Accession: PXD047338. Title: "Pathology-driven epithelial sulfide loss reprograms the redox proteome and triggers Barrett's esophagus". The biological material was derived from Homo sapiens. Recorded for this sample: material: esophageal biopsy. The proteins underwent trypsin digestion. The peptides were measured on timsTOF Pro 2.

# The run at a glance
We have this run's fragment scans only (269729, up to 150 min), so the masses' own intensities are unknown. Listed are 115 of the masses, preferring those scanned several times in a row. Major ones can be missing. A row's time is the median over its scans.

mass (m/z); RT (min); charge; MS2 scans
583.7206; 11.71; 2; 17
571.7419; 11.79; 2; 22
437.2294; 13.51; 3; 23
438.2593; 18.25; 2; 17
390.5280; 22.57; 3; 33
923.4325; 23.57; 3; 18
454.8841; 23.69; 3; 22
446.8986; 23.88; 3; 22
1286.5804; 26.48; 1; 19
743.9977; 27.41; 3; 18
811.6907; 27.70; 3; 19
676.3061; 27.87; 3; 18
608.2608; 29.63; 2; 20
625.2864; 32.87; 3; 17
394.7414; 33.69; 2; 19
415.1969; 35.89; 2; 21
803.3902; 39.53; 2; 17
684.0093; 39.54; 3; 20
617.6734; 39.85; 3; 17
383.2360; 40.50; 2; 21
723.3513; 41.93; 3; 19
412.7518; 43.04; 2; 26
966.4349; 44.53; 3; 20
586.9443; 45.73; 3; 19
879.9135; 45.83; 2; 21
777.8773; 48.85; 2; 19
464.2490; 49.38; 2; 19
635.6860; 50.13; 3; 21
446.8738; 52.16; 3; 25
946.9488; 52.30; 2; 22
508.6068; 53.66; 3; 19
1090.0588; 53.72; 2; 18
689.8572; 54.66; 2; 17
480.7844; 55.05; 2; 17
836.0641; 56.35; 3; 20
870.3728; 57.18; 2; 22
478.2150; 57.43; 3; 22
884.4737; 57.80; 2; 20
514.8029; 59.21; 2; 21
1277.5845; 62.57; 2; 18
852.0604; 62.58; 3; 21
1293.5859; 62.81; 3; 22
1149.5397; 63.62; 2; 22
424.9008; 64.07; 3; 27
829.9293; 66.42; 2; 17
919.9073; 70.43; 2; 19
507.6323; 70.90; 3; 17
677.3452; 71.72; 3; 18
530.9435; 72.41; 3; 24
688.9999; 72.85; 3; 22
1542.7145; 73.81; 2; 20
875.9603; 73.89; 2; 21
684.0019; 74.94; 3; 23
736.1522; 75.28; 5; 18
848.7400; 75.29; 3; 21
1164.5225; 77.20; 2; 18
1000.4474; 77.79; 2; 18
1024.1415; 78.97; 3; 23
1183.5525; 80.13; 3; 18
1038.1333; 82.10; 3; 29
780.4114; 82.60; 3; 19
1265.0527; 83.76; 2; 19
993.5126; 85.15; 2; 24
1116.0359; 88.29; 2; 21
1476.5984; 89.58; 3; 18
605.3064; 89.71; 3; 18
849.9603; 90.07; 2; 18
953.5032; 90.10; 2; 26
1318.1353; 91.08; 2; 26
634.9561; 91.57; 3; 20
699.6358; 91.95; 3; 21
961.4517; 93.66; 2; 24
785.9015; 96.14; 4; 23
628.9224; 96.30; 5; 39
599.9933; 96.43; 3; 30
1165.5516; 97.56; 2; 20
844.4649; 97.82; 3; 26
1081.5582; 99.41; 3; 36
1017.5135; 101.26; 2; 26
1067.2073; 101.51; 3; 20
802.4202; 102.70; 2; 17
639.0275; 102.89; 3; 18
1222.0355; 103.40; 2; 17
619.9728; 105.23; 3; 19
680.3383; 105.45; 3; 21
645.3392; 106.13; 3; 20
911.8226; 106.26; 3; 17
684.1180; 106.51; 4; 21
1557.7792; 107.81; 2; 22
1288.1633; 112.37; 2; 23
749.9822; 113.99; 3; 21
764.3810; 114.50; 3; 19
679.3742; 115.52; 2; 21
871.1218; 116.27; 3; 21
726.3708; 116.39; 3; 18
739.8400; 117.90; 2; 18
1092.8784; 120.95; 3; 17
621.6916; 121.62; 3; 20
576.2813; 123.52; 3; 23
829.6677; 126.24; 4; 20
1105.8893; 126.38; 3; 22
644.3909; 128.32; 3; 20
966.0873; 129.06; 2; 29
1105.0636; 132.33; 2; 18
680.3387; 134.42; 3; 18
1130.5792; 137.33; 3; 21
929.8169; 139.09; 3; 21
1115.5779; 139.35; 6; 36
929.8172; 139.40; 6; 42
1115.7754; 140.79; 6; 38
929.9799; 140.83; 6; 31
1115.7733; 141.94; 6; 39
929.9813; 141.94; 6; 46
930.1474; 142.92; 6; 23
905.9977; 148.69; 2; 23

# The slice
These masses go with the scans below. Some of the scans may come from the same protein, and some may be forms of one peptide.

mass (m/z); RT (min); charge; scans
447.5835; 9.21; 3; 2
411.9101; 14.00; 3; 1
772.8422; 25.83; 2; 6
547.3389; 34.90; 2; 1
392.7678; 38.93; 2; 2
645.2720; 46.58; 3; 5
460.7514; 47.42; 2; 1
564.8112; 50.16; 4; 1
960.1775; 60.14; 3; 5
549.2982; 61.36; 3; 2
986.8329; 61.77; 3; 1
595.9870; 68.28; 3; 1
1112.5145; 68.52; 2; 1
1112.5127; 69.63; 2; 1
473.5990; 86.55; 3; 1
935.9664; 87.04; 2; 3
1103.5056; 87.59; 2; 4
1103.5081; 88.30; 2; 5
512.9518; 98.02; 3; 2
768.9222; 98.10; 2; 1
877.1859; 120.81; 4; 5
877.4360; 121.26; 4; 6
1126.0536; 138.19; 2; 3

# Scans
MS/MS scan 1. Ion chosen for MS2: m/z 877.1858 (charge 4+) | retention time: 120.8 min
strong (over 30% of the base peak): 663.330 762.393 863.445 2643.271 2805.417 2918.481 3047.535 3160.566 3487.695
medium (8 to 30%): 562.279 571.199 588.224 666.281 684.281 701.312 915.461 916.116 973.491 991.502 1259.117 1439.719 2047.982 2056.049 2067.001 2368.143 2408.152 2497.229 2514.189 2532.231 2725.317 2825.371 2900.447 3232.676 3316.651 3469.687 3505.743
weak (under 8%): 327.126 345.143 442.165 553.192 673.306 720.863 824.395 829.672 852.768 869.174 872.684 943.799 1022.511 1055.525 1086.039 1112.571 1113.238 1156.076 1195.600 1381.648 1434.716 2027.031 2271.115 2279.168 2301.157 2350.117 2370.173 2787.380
Call: GDTANEIGQVLHFENVKDVPFGFQTVTSDVNK
Posterior probability: 90%
Protein: Serpin B5 (SERPINB5, P36952)
Peak assignments: 2805.417 [y25]; 2918.481 [y26]; 663.330 [y6]; 863.445 [y8]; 3047.535 [y27]; 762.393 [y7]; 2643.271 [b24]; 3232.676 [y29]; 991.502 [y9]; 2368.143 [b22]; 588.224 [b6]; 562.279 [y5]; 2825.371 [b26-H2O]; 3316.651 [y30-NH3]; 701.312 [b7]; 1439.719 [y13]; 571.199 [b6-NH3]; 684.281 [b7-NH3]; 2067.001 [b19]; 2408.152 [y21]; 2497.229 [b23-H2O]; 2900.447 [y26-H2O]; 915.461 [b25+++]; 973.491 [y26+++]; 2787.380 [y25-H2O]; 2350.117 [b22-H2O]; 442.165 [b5-NH3]; 2271.115 [y20]; 327.126 [b4-H2O]; 1156.076 [b21++]; 872.684 [prec-H2O++++]; 345.143 [b4]; 1195.600 [y11]

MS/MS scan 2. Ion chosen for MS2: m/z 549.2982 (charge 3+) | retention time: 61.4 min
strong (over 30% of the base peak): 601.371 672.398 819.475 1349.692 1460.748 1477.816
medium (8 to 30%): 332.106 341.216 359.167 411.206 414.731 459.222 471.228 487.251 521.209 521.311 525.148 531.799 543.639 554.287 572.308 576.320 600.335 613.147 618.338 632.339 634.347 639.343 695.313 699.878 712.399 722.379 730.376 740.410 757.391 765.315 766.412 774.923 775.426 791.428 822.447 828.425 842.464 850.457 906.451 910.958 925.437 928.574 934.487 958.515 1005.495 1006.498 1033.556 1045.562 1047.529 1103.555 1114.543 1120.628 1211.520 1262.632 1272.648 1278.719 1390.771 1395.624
Call: PASLGTGKDFAGIQVGK
Posterior probability: 99%
Protein: Specifically androgen-regulated gene protein (SARG, Q9BW04)
Peak assignments: 1477.816 [y15]; 1460.748 [y15-NH3]; 601.371 [y6]; 672.398 [y7]; 819.475 [y8]; 1390.771 [y14]; 934.487 [y9]; 1045.562 [y10-NH3]; 639.343 [y13++]; 712.399 [b8]; 531.799 [y10++]; 774.923 [y16++]; 341.216 [IQV internal]; 766.412 [y16-NH3++]

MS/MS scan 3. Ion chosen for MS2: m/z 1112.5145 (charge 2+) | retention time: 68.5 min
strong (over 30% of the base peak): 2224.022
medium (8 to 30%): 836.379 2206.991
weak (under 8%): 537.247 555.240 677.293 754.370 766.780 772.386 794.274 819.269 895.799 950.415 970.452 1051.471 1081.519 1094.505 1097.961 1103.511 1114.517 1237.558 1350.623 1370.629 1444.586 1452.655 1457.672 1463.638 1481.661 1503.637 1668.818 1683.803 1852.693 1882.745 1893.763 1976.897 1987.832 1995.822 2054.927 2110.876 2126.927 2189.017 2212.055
Call: QLNSESLSQWTNPSTM(ox)AN(deam)AK
Posterior probability: 70%
Not ruled out: QLNSESLSQWTNP(ox)STMAN(deam)AK (10%)
Protein: Serpin B5 (SERPINB5, P36952), if the peptide is right
Peak assignments, assuming the first: 2224.022 [prec]; 836.379 [y8]; 950.415 [y9]; 1237.558 [y11]; 1051.471 [y10]; 1103.511 [prec-H2O++]; 772.386 [b7]; 1452.655 [y13]; 970.452 [b9-NH3]; 754.370 [b7-H2O]; 1370.629 [b12-H2O]; 555.240 [b5-NH3]

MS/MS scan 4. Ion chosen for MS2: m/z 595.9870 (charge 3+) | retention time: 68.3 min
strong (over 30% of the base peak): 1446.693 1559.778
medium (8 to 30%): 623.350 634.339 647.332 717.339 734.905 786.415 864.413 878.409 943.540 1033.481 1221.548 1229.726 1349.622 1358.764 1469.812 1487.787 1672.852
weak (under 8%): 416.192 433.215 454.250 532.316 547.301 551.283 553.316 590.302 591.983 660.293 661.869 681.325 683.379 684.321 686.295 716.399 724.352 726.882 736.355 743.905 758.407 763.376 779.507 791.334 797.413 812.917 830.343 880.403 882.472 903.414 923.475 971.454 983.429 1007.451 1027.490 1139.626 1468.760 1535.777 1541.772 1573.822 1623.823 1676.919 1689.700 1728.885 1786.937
Call: ILLPKDVEDESTGLEK
Posterior probability: 99%
Protein: Serpin B5 (SERPINB5, P36952)
Peak assignments: 1446.693 [y13]; 1559.778 [y14]; 1672.852 [y15]; 634.339 [y6]; 1221.548 [y11]; 878.409 [y8]; 1541.772 [y14-H2O]; 763.376 [y7]; 779.507 [b7]; 684.321 [PKDVED internal]; 547.301 [y5]; 1007.451 [y9]

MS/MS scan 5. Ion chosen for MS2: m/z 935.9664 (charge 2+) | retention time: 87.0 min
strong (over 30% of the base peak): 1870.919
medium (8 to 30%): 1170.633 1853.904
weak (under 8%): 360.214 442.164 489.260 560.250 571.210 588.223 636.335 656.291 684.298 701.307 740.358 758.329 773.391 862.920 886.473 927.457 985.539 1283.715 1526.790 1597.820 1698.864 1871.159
Compared with scan 1, the neutral mass is about 1634.80 Da lighter. The peaks in common include scan 1's b6 and b7. Moved by the same mass: that scan's y25 to 1170.633 (y10 here).
Call: GDTANEIGQVLHFENVK
Posterior probability: 99%
Protein: Serpin B5 (SERPINB5, P36952)
Peak assignments: 1870.919 [prec]; 1170.633 [y10]; 773.391 [y6]; 636.335 [y5]; 886.473 [y7]; 588.223 [b6]; 701.307 [b7]; 1283.715 [y11]; 1526.790 [y13]; 1698.864 [y15]; 985.539 [y8]; 1597.820 [y14]; 571.210 [b6-NH3]; 758.329 [b8]; 862.920 [b16++]; 927.457 [prec-NH3++]; 489.260 [y4]; 442.164 [b5-NH3]

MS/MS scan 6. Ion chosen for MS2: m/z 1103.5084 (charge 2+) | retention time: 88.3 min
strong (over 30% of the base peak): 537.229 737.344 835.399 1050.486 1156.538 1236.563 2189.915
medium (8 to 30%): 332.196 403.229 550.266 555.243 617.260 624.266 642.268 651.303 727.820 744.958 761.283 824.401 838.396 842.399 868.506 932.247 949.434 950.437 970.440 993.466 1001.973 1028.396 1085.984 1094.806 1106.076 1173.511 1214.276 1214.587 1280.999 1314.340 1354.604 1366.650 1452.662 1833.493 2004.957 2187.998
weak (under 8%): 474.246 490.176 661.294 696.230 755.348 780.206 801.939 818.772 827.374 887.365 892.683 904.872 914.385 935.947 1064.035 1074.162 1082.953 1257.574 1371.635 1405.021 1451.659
Call: (pyro)-QLNSESLSQWTNPSTM(ox)ANAK
Posterior probability: 99%
Protein: Serpin B5 (SERPINB5, P36952)
Peak assignments: 835.399 [y8]; 737.344 [b7-H2O]; 1050.486 [y10]; 1236.563 [y11]; 1156.538 [b10]; 537.229 [b5-H2O]; 624.266 [b6-H2O]; 550.266 [y5]; 332.196 [y3]; 842.399 [b8]; 642.268 [b6]; 555.243 [b5]; 403.229 [y4]; 651.303 [y6]; 949.434 [y9]; 970.440 [b9]; 1452.662 [y13 M+1]; 1354.604 [b12-NH3]; 755.348 [b7]; 1371.635 [b12]; 1451.659 [y13]; 1257.574 [b11]

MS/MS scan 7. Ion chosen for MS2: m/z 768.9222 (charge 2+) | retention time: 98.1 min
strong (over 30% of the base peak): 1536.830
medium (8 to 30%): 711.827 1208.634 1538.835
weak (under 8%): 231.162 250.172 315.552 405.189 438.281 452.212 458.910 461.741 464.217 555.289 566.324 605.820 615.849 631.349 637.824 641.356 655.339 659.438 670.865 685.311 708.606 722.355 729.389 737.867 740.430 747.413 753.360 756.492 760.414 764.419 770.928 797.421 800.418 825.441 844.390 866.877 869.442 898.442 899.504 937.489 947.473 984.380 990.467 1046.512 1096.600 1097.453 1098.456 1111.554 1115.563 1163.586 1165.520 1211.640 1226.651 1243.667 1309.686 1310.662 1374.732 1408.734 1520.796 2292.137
Call: KVTPNTVLENFFK
Posterior probability: 99%
Protein: Ceramide synthase 3 (CERS3, Q8IU89)
Peak assignments: 1208.634 [y10]; 797.421 [y6]; 760.414 [prec-NH3++]; 1309.686 [y11]; 740.430 [b7]; 1096.600 [b10]; 655.339 [y11++]; 641.356 [b6]; 1226.651 [b11-NH3]; 1243.667 [b11]; 1408.734 [y12]; 555.289 [y4]

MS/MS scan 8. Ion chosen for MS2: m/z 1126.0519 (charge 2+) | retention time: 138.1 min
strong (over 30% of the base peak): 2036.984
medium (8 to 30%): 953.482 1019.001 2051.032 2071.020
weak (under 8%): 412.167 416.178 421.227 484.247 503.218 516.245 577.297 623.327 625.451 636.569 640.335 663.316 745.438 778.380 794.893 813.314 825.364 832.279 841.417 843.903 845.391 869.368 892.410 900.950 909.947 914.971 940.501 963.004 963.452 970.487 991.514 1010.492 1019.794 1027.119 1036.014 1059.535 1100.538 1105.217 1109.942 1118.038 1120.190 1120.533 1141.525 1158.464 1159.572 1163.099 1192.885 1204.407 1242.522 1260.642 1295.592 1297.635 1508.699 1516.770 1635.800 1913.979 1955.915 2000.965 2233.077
Call: DVPFGFQTVTSDVNKLSSFY
Posterior probability: 80%
Protein: Serpin B5 (SERPINB5, P36952), if the peptide is right
Peak assignments: 2036.984 [y18]; 953.482 [b18-NH3++]; 1019.001 [y18++]; 416.178 [y3]; 1159.572 [y10]; 1059.535 [y19-H2O++]; 663.316 [b6]; 503.218 [y4]; 516.245 [b5]; 794.893 [y14++]; 1010.492 [y18-NH3++]; 909.947 [b17-NH3++]; 892.410 [b8]; 1635.800 [b15]; 841.417 [y7-NH3]; 970.487 [y17++]

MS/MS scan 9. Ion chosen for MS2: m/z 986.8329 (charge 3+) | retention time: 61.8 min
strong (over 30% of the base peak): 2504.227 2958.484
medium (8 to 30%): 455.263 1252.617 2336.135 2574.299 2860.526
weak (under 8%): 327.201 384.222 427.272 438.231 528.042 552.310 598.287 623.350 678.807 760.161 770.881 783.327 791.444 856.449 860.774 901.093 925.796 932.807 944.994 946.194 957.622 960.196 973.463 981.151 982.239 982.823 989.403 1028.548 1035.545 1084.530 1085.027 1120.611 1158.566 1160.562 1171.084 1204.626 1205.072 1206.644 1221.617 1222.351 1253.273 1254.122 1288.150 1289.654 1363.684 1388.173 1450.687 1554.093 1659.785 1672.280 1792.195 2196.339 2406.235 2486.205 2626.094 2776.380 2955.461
Call: ALAQAPAPAPGPAQGPLPM(ox)KS(ph)PAPGNVAASK
Posterior probability: 25%
Not ruled out: ALAQAPAPAPGPAQGPLPM(ox)KSPAPGNVAAS(ph)K (15%); ALAQAPAPAPGPAQGPLPMKSPAP(ox)GNVAAS(ph)K (10%)
Protein: Specifically androgen-regulated gene protein (SARG, Q9BW04), if the peptide is right
Peak assignments, assuming the first: 2504.227 [y26]; 2958.484 [prec]; 2336.135 [y24]; 455.263 [b5]; 1252.617 [y26++]; 1450.687 [y14]; 1288.150 [y27++]; 438.231 [b5-NH3]; 623.350 [b7]; 791.444 [b9]; 2406.235 [y26-H3PO4]; 1035.545 [y22-H3PO4++]; 2486.205 [y26-H2O]; 981.151 [prec-NH3+++]; 1084.530 [y22++]; 384.222 [b4]; 552.310 [b6]

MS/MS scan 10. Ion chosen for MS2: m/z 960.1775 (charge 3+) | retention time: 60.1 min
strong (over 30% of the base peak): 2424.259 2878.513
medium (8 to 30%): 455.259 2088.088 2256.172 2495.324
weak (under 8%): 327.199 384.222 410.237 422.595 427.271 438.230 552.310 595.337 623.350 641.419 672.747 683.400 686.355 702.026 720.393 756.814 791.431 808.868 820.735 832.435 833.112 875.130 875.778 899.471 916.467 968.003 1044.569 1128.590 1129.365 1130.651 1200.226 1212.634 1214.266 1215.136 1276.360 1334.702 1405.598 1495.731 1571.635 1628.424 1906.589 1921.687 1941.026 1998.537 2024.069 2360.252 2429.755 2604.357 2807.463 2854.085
Call: ALAQAPAPAPGPAQGPLPM(ox)KSPAPGNVAASK
Posterior probability: 60%
Protein: Specifically androgen-regulated gene protein (SARG, Q9BW04), if the peptide is right
Peak assignments: 2424.259 [y26]; 2878.513 [prec]; 2256.172 [y24]; 2495.324 [y27]; 455.259 [b5]; 2088.088 [y22]; 623.350 [b7]; 384.222 [b4]; 2360.252 [y26-CH4SO]; 438.230 [b5-NH3]; 552.310 [b6]; 791.431 [b9]; 2807.463 [y30]; 1128.590 [y24++]; 1212.634 [y26++]; 720.393 [b8]

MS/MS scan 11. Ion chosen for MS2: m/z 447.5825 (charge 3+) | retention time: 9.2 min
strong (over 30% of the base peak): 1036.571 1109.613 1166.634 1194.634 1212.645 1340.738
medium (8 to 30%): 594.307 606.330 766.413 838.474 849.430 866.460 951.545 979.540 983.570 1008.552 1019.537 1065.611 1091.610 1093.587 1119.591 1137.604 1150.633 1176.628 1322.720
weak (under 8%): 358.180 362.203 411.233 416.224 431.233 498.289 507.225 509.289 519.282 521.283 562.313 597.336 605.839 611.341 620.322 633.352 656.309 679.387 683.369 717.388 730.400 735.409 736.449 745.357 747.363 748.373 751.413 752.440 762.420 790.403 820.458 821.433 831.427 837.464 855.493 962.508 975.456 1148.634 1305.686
Call: NSRPRPASLGTGK
Posterior probability: 99%
Protein: Specifically androgen-regulated gene protein (SARG, Q9BW04)
Peak assignments: 1340.738 [prec]; 1109.613 [a11]; 1194.634 [b12]; 1166.634 [a12]; 1036.571 [b10]; 1137.604 [b11]; 849.430 [b8-NH3]; 951.545 [a9]; 1119.591 [b11-H2O]; 1019.537 [b10-NH3]; 1176.628 [b12-H2O]; 983.570 [y10]; 866.460 [b8]; 594.307 [b5-NH3]; 979.540 [b9]; 562.313 [y6]; 362.203 [y4]; 611.341 [b5]; 730.400 [y8]; 962.508 [b9-NH3]; 358.180 [b3]; 633.352 [y7]

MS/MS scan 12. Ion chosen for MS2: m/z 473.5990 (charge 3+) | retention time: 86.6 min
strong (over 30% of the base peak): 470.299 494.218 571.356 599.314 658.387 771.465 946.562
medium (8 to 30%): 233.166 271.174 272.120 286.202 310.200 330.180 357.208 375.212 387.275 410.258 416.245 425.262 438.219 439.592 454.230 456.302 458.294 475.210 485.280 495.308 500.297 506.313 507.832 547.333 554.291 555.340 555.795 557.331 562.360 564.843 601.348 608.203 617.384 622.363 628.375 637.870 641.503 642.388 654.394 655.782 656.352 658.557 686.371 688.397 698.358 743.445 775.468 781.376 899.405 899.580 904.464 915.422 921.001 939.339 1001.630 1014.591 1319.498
Call: GSFLDKISPSVLR
Posterior probability: 90%
Protein: Specifically androgen-regulated gene protein (SARG, Q9BW04)
Peak assignments: 658.387 [y6]; 771.465 [y7]; 571.356 [y5]; 470.299 [LDKI internal]; 271.174 [y2-NH3]; 1014.591 [y9]; 387.275 [y3]; 637.870 [y11++]; 456.302 [y4-H2O]; 899.580 [y8]; 555.340 [y10-H2O++]

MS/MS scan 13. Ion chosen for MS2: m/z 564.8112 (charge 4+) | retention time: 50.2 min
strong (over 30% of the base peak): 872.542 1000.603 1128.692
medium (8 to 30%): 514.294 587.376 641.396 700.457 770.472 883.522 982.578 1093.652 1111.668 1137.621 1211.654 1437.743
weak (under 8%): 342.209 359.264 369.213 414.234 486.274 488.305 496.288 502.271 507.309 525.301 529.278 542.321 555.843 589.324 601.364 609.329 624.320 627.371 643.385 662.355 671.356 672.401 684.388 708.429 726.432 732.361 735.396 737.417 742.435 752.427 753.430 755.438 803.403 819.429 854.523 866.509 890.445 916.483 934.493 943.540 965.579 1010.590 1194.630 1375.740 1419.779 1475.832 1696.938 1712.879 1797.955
Relative to scan 2, this peptide measures about 610.34 Da heavier. Shared peaks include that scan's y6, y7 and y9.
Call: NSRPRPASLGTGKDFAGIQVGK
Posterior probability: 90%
Protein: Specifically androgen-regulated gene protein (SARG, Q9BW04)
Peak assignments: 1437.743 [b14]; 1137.621 [b11]; 1194.630 [b12]; 672.401 [y7]; 934.493 [y9]; 1712.879 [b17]; 819.429 [b16-H2O++]; 414.234 [y4-NH3]; 601.364 [y6]; 916.483 [y9-H2O]; 609.329 [b18+++]

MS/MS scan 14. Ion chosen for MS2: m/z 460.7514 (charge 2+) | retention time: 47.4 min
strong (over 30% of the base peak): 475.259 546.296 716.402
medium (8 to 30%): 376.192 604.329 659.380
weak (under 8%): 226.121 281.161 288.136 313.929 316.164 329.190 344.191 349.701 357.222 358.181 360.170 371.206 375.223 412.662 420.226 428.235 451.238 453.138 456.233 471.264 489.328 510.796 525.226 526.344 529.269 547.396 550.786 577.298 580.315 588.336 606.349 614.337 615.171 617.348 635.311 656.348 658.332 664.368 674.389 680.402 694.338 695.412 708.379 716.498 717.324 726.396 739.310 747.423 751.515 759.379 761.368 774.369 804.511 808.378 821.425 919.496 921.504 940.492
Call: GFGIAVSGGR
Posterior probability: 90%
Peak assignments: 546.296 [y6]; 716.402 [y8]; 475.259 [y5]; 376.192 [y4]; 659.380 [y7]; 529.269 [y6-NH3]; 358.181 [y4-H2O]; 349.701 [y8-H2O++]

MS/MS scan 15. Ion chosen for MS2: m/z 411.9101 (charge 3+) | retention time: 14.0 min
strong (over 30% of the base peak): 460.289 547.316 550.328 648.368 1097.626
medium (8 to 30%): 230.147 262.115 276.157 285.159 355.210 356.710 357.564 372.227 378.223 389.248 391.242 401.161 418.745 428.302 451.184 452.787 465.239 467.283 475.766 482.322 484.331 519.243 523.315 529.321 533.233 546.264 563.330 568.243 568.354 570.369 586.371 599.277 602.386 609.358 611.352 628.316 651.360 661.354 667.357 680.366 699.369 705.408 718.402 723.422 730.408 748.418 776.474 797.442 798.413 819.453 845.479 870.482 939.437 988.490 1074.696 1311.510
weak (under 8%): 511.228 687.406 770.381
Call: RKLTSTSAITR
Posterior probability: 90%
Protein: Phosphofurin acidic cluster sorting protein 1 (PACS1, Q6VY07)
Peak assignments: 547.316 [y5]; 648.368 [y6]; 460.289 [y4]; 389.248 [y3]; 568.354 [b5-H2O]; 586.371 [b5]; 845.479 [b8]; 372.227 [y3-NH3]; 687.406 [b6]

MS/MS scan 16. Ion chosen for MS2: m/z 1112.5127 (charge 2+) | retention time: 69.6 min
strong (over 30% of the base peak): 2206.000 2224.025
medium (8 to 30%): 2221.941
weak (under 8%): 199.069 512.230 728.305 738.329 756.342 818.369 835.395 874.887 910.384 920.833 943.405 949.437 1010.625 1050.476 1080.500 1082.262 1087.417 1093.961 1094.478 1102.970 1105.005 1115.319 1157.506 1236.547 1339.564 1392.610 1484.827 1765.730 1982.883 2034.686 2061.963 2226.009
Compared with scan 6, this peptide measures about 18.01 Da heavier. Recurring here: that scan's y8, y9, y10 and y11.
Call: QLN(deam)SESLSQWTNPSTM(ox)ANAK
Posterior probability: 80%
Protein: Serpin B5 (SERPINB5, P36952), if the peptide is right
Peak assignments: 835.395 [y8]; 1157.506 [b10-NH3]; 1050.476 [y10]; 756.342 [b7-NH3]; 949.437 [y9]; 818.369 [y8-NH3]; 1236.547 [y11]; 1982.883 [y18]

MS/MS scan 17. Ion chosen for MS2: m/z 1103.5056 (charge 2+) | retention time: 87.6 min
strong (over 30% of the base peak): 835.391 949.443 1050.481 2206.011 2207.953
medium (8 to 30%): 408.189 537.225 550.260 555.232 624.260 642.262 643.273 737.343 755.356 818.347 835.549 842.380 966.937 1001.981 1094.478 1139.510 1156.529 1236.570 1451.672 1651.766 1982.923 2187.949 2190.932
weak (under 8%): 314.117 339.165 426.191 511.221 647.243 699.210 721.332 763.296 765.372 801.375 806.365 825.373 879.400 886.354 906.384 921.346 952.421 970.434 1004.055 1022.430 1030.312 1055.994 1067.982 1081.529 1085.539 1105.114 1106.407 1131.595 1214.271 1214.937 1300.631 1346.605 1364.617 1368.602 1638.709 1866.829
The same precursor as scan 6. Recurring here: that scan's b9, b10, y5, y8, y9, y10, y11 and y13.
Call: (pyro)-QLNSESLSQWTNPSTM(ox)ANAK
Posterior probability: 99%
Protein: Serpin B5 (SERPINB5, P36952)
Peak assignments: 835.391 [y8]; 949.443 [y9]; 1050.481 [y10]; 1156.529 [b10]; 755.356 [b7]; 737.343 [b7-H2O]; 842.380 [b8]; 624.260 [b6-H2O]; 1236.570 [y11]; 550.260 [y5]; 1451.672 [y13]; 537.225 [b5-H2O]; 1094.478 [prec-H2O++]; 555.232 [b5]; 1139.510 [b10-NH3]; 642.262 [b6]; 1651.766 [y15]; 408.189 [b4-H2O]; 952.421 [b9-H2O]; 1638.709 [b15-H2O]; 426.191 [b4]; 1346.605 [y12-H2O]; 339.165 [b3]; 1364.617 [y12]; 825.373 [b8-NH3]; 721.332 [y7-NH3]; 970.434 [b9]

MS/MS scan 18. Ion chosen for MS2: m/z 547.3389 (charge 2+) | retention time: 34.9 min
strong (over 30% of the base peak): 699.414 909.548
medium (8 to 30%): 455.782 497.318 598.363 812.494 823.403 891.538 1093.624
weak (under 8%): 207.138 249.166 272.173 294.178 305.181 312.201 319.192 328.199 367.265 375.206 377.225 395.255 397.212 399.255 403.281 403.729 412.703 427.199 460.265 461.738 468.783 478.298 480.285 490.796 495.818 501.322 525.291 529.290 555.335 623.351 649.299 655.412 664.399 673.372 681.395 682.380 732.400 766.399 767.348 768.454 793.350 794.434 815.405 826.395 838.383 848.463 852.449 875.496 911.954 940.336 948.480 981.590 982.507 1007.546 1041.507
Call: LAPLTTPKPR
Posterior probability: 99%
Protein: Specifically androgen-regulated gene protein (SARG, Q9BW04)
Peak assignments: 909.548 [y8]; 699.414 [y6]; 497.318 [y4]; 812.494 [y7]; 598.363 [y5]; 891.538 [y8-H2O]; 682.380 [y6-NH3]; 490.796 [y9++]; 480.285 [y4-NH3]; 478.298 [b5-H2O]; 272.173 [y2]; 681.395 [y6-H2O]

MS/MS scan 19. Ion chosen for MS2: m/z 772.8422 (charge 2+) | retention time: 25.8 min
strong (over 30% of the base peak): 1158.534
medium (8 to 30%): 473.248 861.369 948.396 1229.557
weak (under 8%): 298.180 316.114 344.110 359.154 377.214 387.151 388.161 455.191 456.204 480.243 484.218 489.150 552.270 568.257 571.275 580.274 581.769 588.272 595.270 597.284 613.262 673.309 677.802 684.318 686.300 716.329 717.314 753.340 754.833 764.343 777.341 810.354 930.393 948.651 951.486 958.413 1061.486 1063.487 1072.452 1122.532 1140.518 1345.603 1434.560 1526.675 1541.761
Call: AEDAPLSSGEDPNSR
Posterior probability: 99%
Protein: Specifically androgen-regulated gene protein (SARG, Q9BW04)
Peak assignments: 1158.534 [y11]; 861.369 [y8]; 948.396 [y9]; 1229.557 [y12]; 473.248 [y4]; 316.114 [b3]; 1061.486 [y10]; 1140.518 [y11-H2O]; 597.284 [b6]; 387.151 [b4]; 359.154 [a4]; 684.318 [b7]; 588.272 [y5]; 1072.452 [b11]; 717.314 [y6]; 764.343 [prec-NH3++]; 571.275 [PLSSGE internal]; 930.393 [y9-H2O]; 753.340 [b8-H2O]; 810.354 [b9-H2O]

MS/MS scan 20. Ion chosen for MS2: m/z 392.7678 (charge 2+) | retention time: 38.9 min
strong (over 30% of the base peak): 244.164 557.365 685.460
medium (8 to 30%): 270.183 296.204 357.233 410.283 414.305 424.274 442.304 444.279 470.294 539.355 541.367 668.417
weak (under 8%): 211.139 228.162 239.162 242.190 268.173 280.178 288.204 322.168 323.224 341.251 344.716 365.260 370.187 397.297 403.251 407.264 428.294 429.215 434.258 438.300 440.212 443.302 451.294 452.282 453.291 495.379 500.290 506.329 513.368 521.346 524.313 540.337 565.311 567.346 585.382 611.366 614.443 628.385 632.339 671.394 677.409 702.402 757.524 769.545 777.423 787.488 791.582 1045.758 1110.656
Call: VKLSIPK
Posterior probability: 95%
Protein: Serpin B5 (SERPINB5, P36952)
Peak assignments: 557.365 [y5]; 685.460 [y6]; 244.164 [y2]; 270.183 [y5-H2O++]; 444.279 [y4]; 668.417 [y6-NH3]; 539.355 [y5-H2O]; 541.367 [b5]; 410.283 [b4-H2O]; 428.294 [b4]; 211.139 [b2-NH3]; 540.337 [y5-NH3]; 341.251 [b3]

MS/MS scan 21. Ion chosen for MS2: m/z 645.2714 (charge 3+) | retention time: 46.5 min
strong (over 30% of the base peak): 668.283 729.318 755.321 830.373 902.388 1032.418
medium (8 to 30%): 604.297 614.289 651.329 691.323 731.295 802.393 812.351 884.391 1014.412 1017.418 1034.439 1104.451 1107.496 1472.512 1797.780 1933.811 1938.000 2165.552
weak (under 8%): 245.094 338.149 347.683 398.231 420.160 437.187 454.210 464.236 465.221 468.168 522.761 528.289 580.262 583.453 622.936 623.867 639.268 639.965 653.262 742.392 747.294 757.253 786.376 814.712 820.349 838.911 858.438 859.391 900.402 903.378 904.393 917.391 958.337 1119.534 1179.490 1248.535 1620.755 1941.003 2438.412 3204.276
Call: HIFSEDTSDFSGM(ox)SETK
Posterior probability: 99%
Protein: Serpin B5 (SERPINB5, P36952)
Peak assignments: 755.321 [y7]; 668.283 [y6]; 1032.418 [b9]; 902.388 [y8]; 830.373 [b7]; 729.318 [b6]; 812.351 [b7-H2O]; 1017.418 [y9]; 614.289 [b5]; 1933.811 [prec]; 691.323 [y7-CH4SO]; 1104.451 [y10]; 884.391 [y8-H2O]; 1014.412 [b9-H2O]; 464.236 [y4]; 1248.535 [b11-H2O]; 639.268 [prec-H2O+++]; 917.391 [b8]; 1179.490 [b10]; 653.262 [b12-H2O++]

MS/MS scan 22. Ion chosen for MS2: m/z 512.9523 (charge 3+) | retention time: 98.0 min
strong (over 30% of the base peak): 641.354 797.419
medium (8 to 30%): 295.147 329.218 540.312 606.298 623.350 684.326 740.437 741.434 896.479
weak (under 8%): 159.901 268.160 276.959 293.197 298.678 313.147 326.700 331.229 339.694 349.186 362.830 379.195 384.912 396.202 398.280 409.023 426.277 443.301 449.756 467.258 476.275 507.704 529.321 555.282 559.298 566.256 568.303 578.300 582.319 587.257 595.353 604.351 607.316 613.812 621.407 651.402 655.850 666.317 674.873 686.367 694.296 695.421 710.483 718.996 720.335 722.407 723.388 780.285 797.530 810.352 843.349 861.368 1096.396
The same neutral mass as scan 7, at another charge and at about the same time. Shared peaks include scan 7's b6, b7, y4 and y6.
Call: KVTPNTVLENFFK
Posterior probability: 99%
Protein: Ceramide synthase 3 (CERS3, Q8IU89)
Peak assignments: 797.419 [y6]; 641.354 [b6]; 623.350 [b6-H2O]; 540.312 [b5]; 684.326 [y5]; 896.479 [y7]; 329.218 [b3]; 740.437 [b7]; 313.147 [TPN internal]; 555.282 [y4]; 722.407 [b7-H2O]; 666.317 [y5-H2O]; 426.277 [b4]

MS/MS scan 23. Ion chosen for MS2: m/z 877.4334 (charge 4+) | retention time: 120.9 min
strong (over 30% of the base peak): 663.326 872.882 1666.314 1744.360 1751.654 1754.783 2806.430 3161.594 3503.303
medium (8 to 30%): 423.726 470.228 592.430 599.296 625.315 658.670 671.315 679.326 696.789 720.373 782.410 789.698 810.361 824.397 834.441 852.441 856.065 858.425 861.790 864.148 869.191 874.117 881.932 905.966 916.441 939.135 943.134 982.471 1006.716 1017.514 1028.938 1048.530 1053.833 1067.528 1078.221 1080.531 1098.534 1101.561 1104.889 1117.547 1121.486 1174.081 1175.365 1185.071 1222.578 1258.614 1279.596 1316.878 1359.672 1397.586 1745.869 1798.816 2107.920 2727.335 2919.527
Call: GDTANEIGQVLHFEN(deam)VKDVPFGFQTVTSDVNK
Posterior probability: 25%
Not ruled out: GDTAN(deam)EIGQVLHFENVKDVPFGFQTVTSDVNK (5%)
Protein: Serpin B5 (SERPINB5, P36952), if the peptide is right
Peak assignments, assuming the first: 2806.430 [y25]; 663.326 [y6]; 2727.335 [b25-H2O]; 2919.527 [y26]; 1080.531 [b11-H2O]; 1258.614 [b23++]; 982.471 [b27+++]; 720.373 [y13++]; 1098.534 [b11]; 1185.071 [b22++]

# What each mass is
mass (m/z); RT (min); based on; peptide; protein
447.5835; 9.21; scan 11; NSRPRPASLGTGK; SARG
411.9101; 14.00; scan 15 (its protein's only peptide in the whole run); RKLTSTSAITR; PACS1 (rests on one peptide)
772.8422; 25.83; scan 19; AEDAPLSSGEDPNSR; SARG
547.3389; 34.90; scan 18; LAPLTTPKPR; SARG
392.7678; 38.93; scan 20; VKLSIPK; SERPINB5
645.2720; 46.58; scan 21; HIFSEDTSDFSGM(ox)SETK; SERPINB5
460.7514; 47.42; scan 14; GFGIAVSGGR; -
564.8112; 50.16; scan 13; NSRPRPASLGTGKDFAGIQVGK; SARG
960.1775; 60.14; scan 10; ALAQAPAPAPGPAQGPLPM(ox)KSPAPGNVAASK (uncertain); SARG, if the peptide is right
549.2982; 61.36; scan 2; PASLGTGKDFAGIQVGK; SARG
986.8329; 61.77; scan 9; ALAQAPAPAPGPAQGPLPM(ox)KS(ph)PAPGNVAASK (only a guess); SARG, if the peptide is right
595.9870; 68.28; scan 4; ILLPKDVEDESTGLEK; SERPINB5
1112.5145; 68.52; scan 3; QLNSESLSQWTNPSTM(ox)AN(deam)AK (uncertain); SERPINB5, if the peptide is right
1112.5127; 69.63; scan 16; QLN(deam)SESLSQWTNPSTM(ox)ANAK (uncertain); SERPINB5, if the peptide is right
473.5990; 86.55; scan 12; GSFLDKISPSVLR; SARG
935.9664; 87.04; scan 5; GDTANEIGQVLHFENVK; SERPINB5
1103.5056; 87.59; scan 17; (pyro)-QLNSESLSQWTNPSTM(ox)ANAK; SERPINB5
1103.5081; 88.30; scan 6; (pyro)-QLNSESLSQWTNPSTM(ox)ANAK; SERPINB5
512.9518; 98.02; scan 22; KVTPNTVLENFFK; CERS3
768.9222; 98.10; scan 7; KVTPNTVLENFFK; CERS3
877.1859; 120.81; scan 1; GDTANEIGQVLHFENVKDVPFGFQTVTSDVNK; SERPINB5
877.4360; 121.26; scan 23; GDTANEIGQVLHFEN(deam)VKDVPFGFQTVTSDVNK (only a guess); SERPINB5, if the peptide is right
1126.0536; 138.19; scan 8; DVPFGFQTVTSDVNKLSSFY (uncertain); SERPINB5, if the peptide is right

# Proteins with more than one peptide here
- Scans 1, 4, 5, 6, 17, 20 and 21: 6 peptides of Serpin B5 (SERPINB5, P36952). These scans cover residues 48-79, 230-245, 249-275 and 295-311 of its 375 residues. Scans 3, 8, 16 and 23 may belong here too.
- Scans 2, 11, 12, 13, 18 and 19: 6 peptides of Specifically androgen-regulated gene protein (SARG, Q9BW04). These scans cover residues 275-299 and 512-546 of its 601 residues. Scans 9 and 10 may belong here too.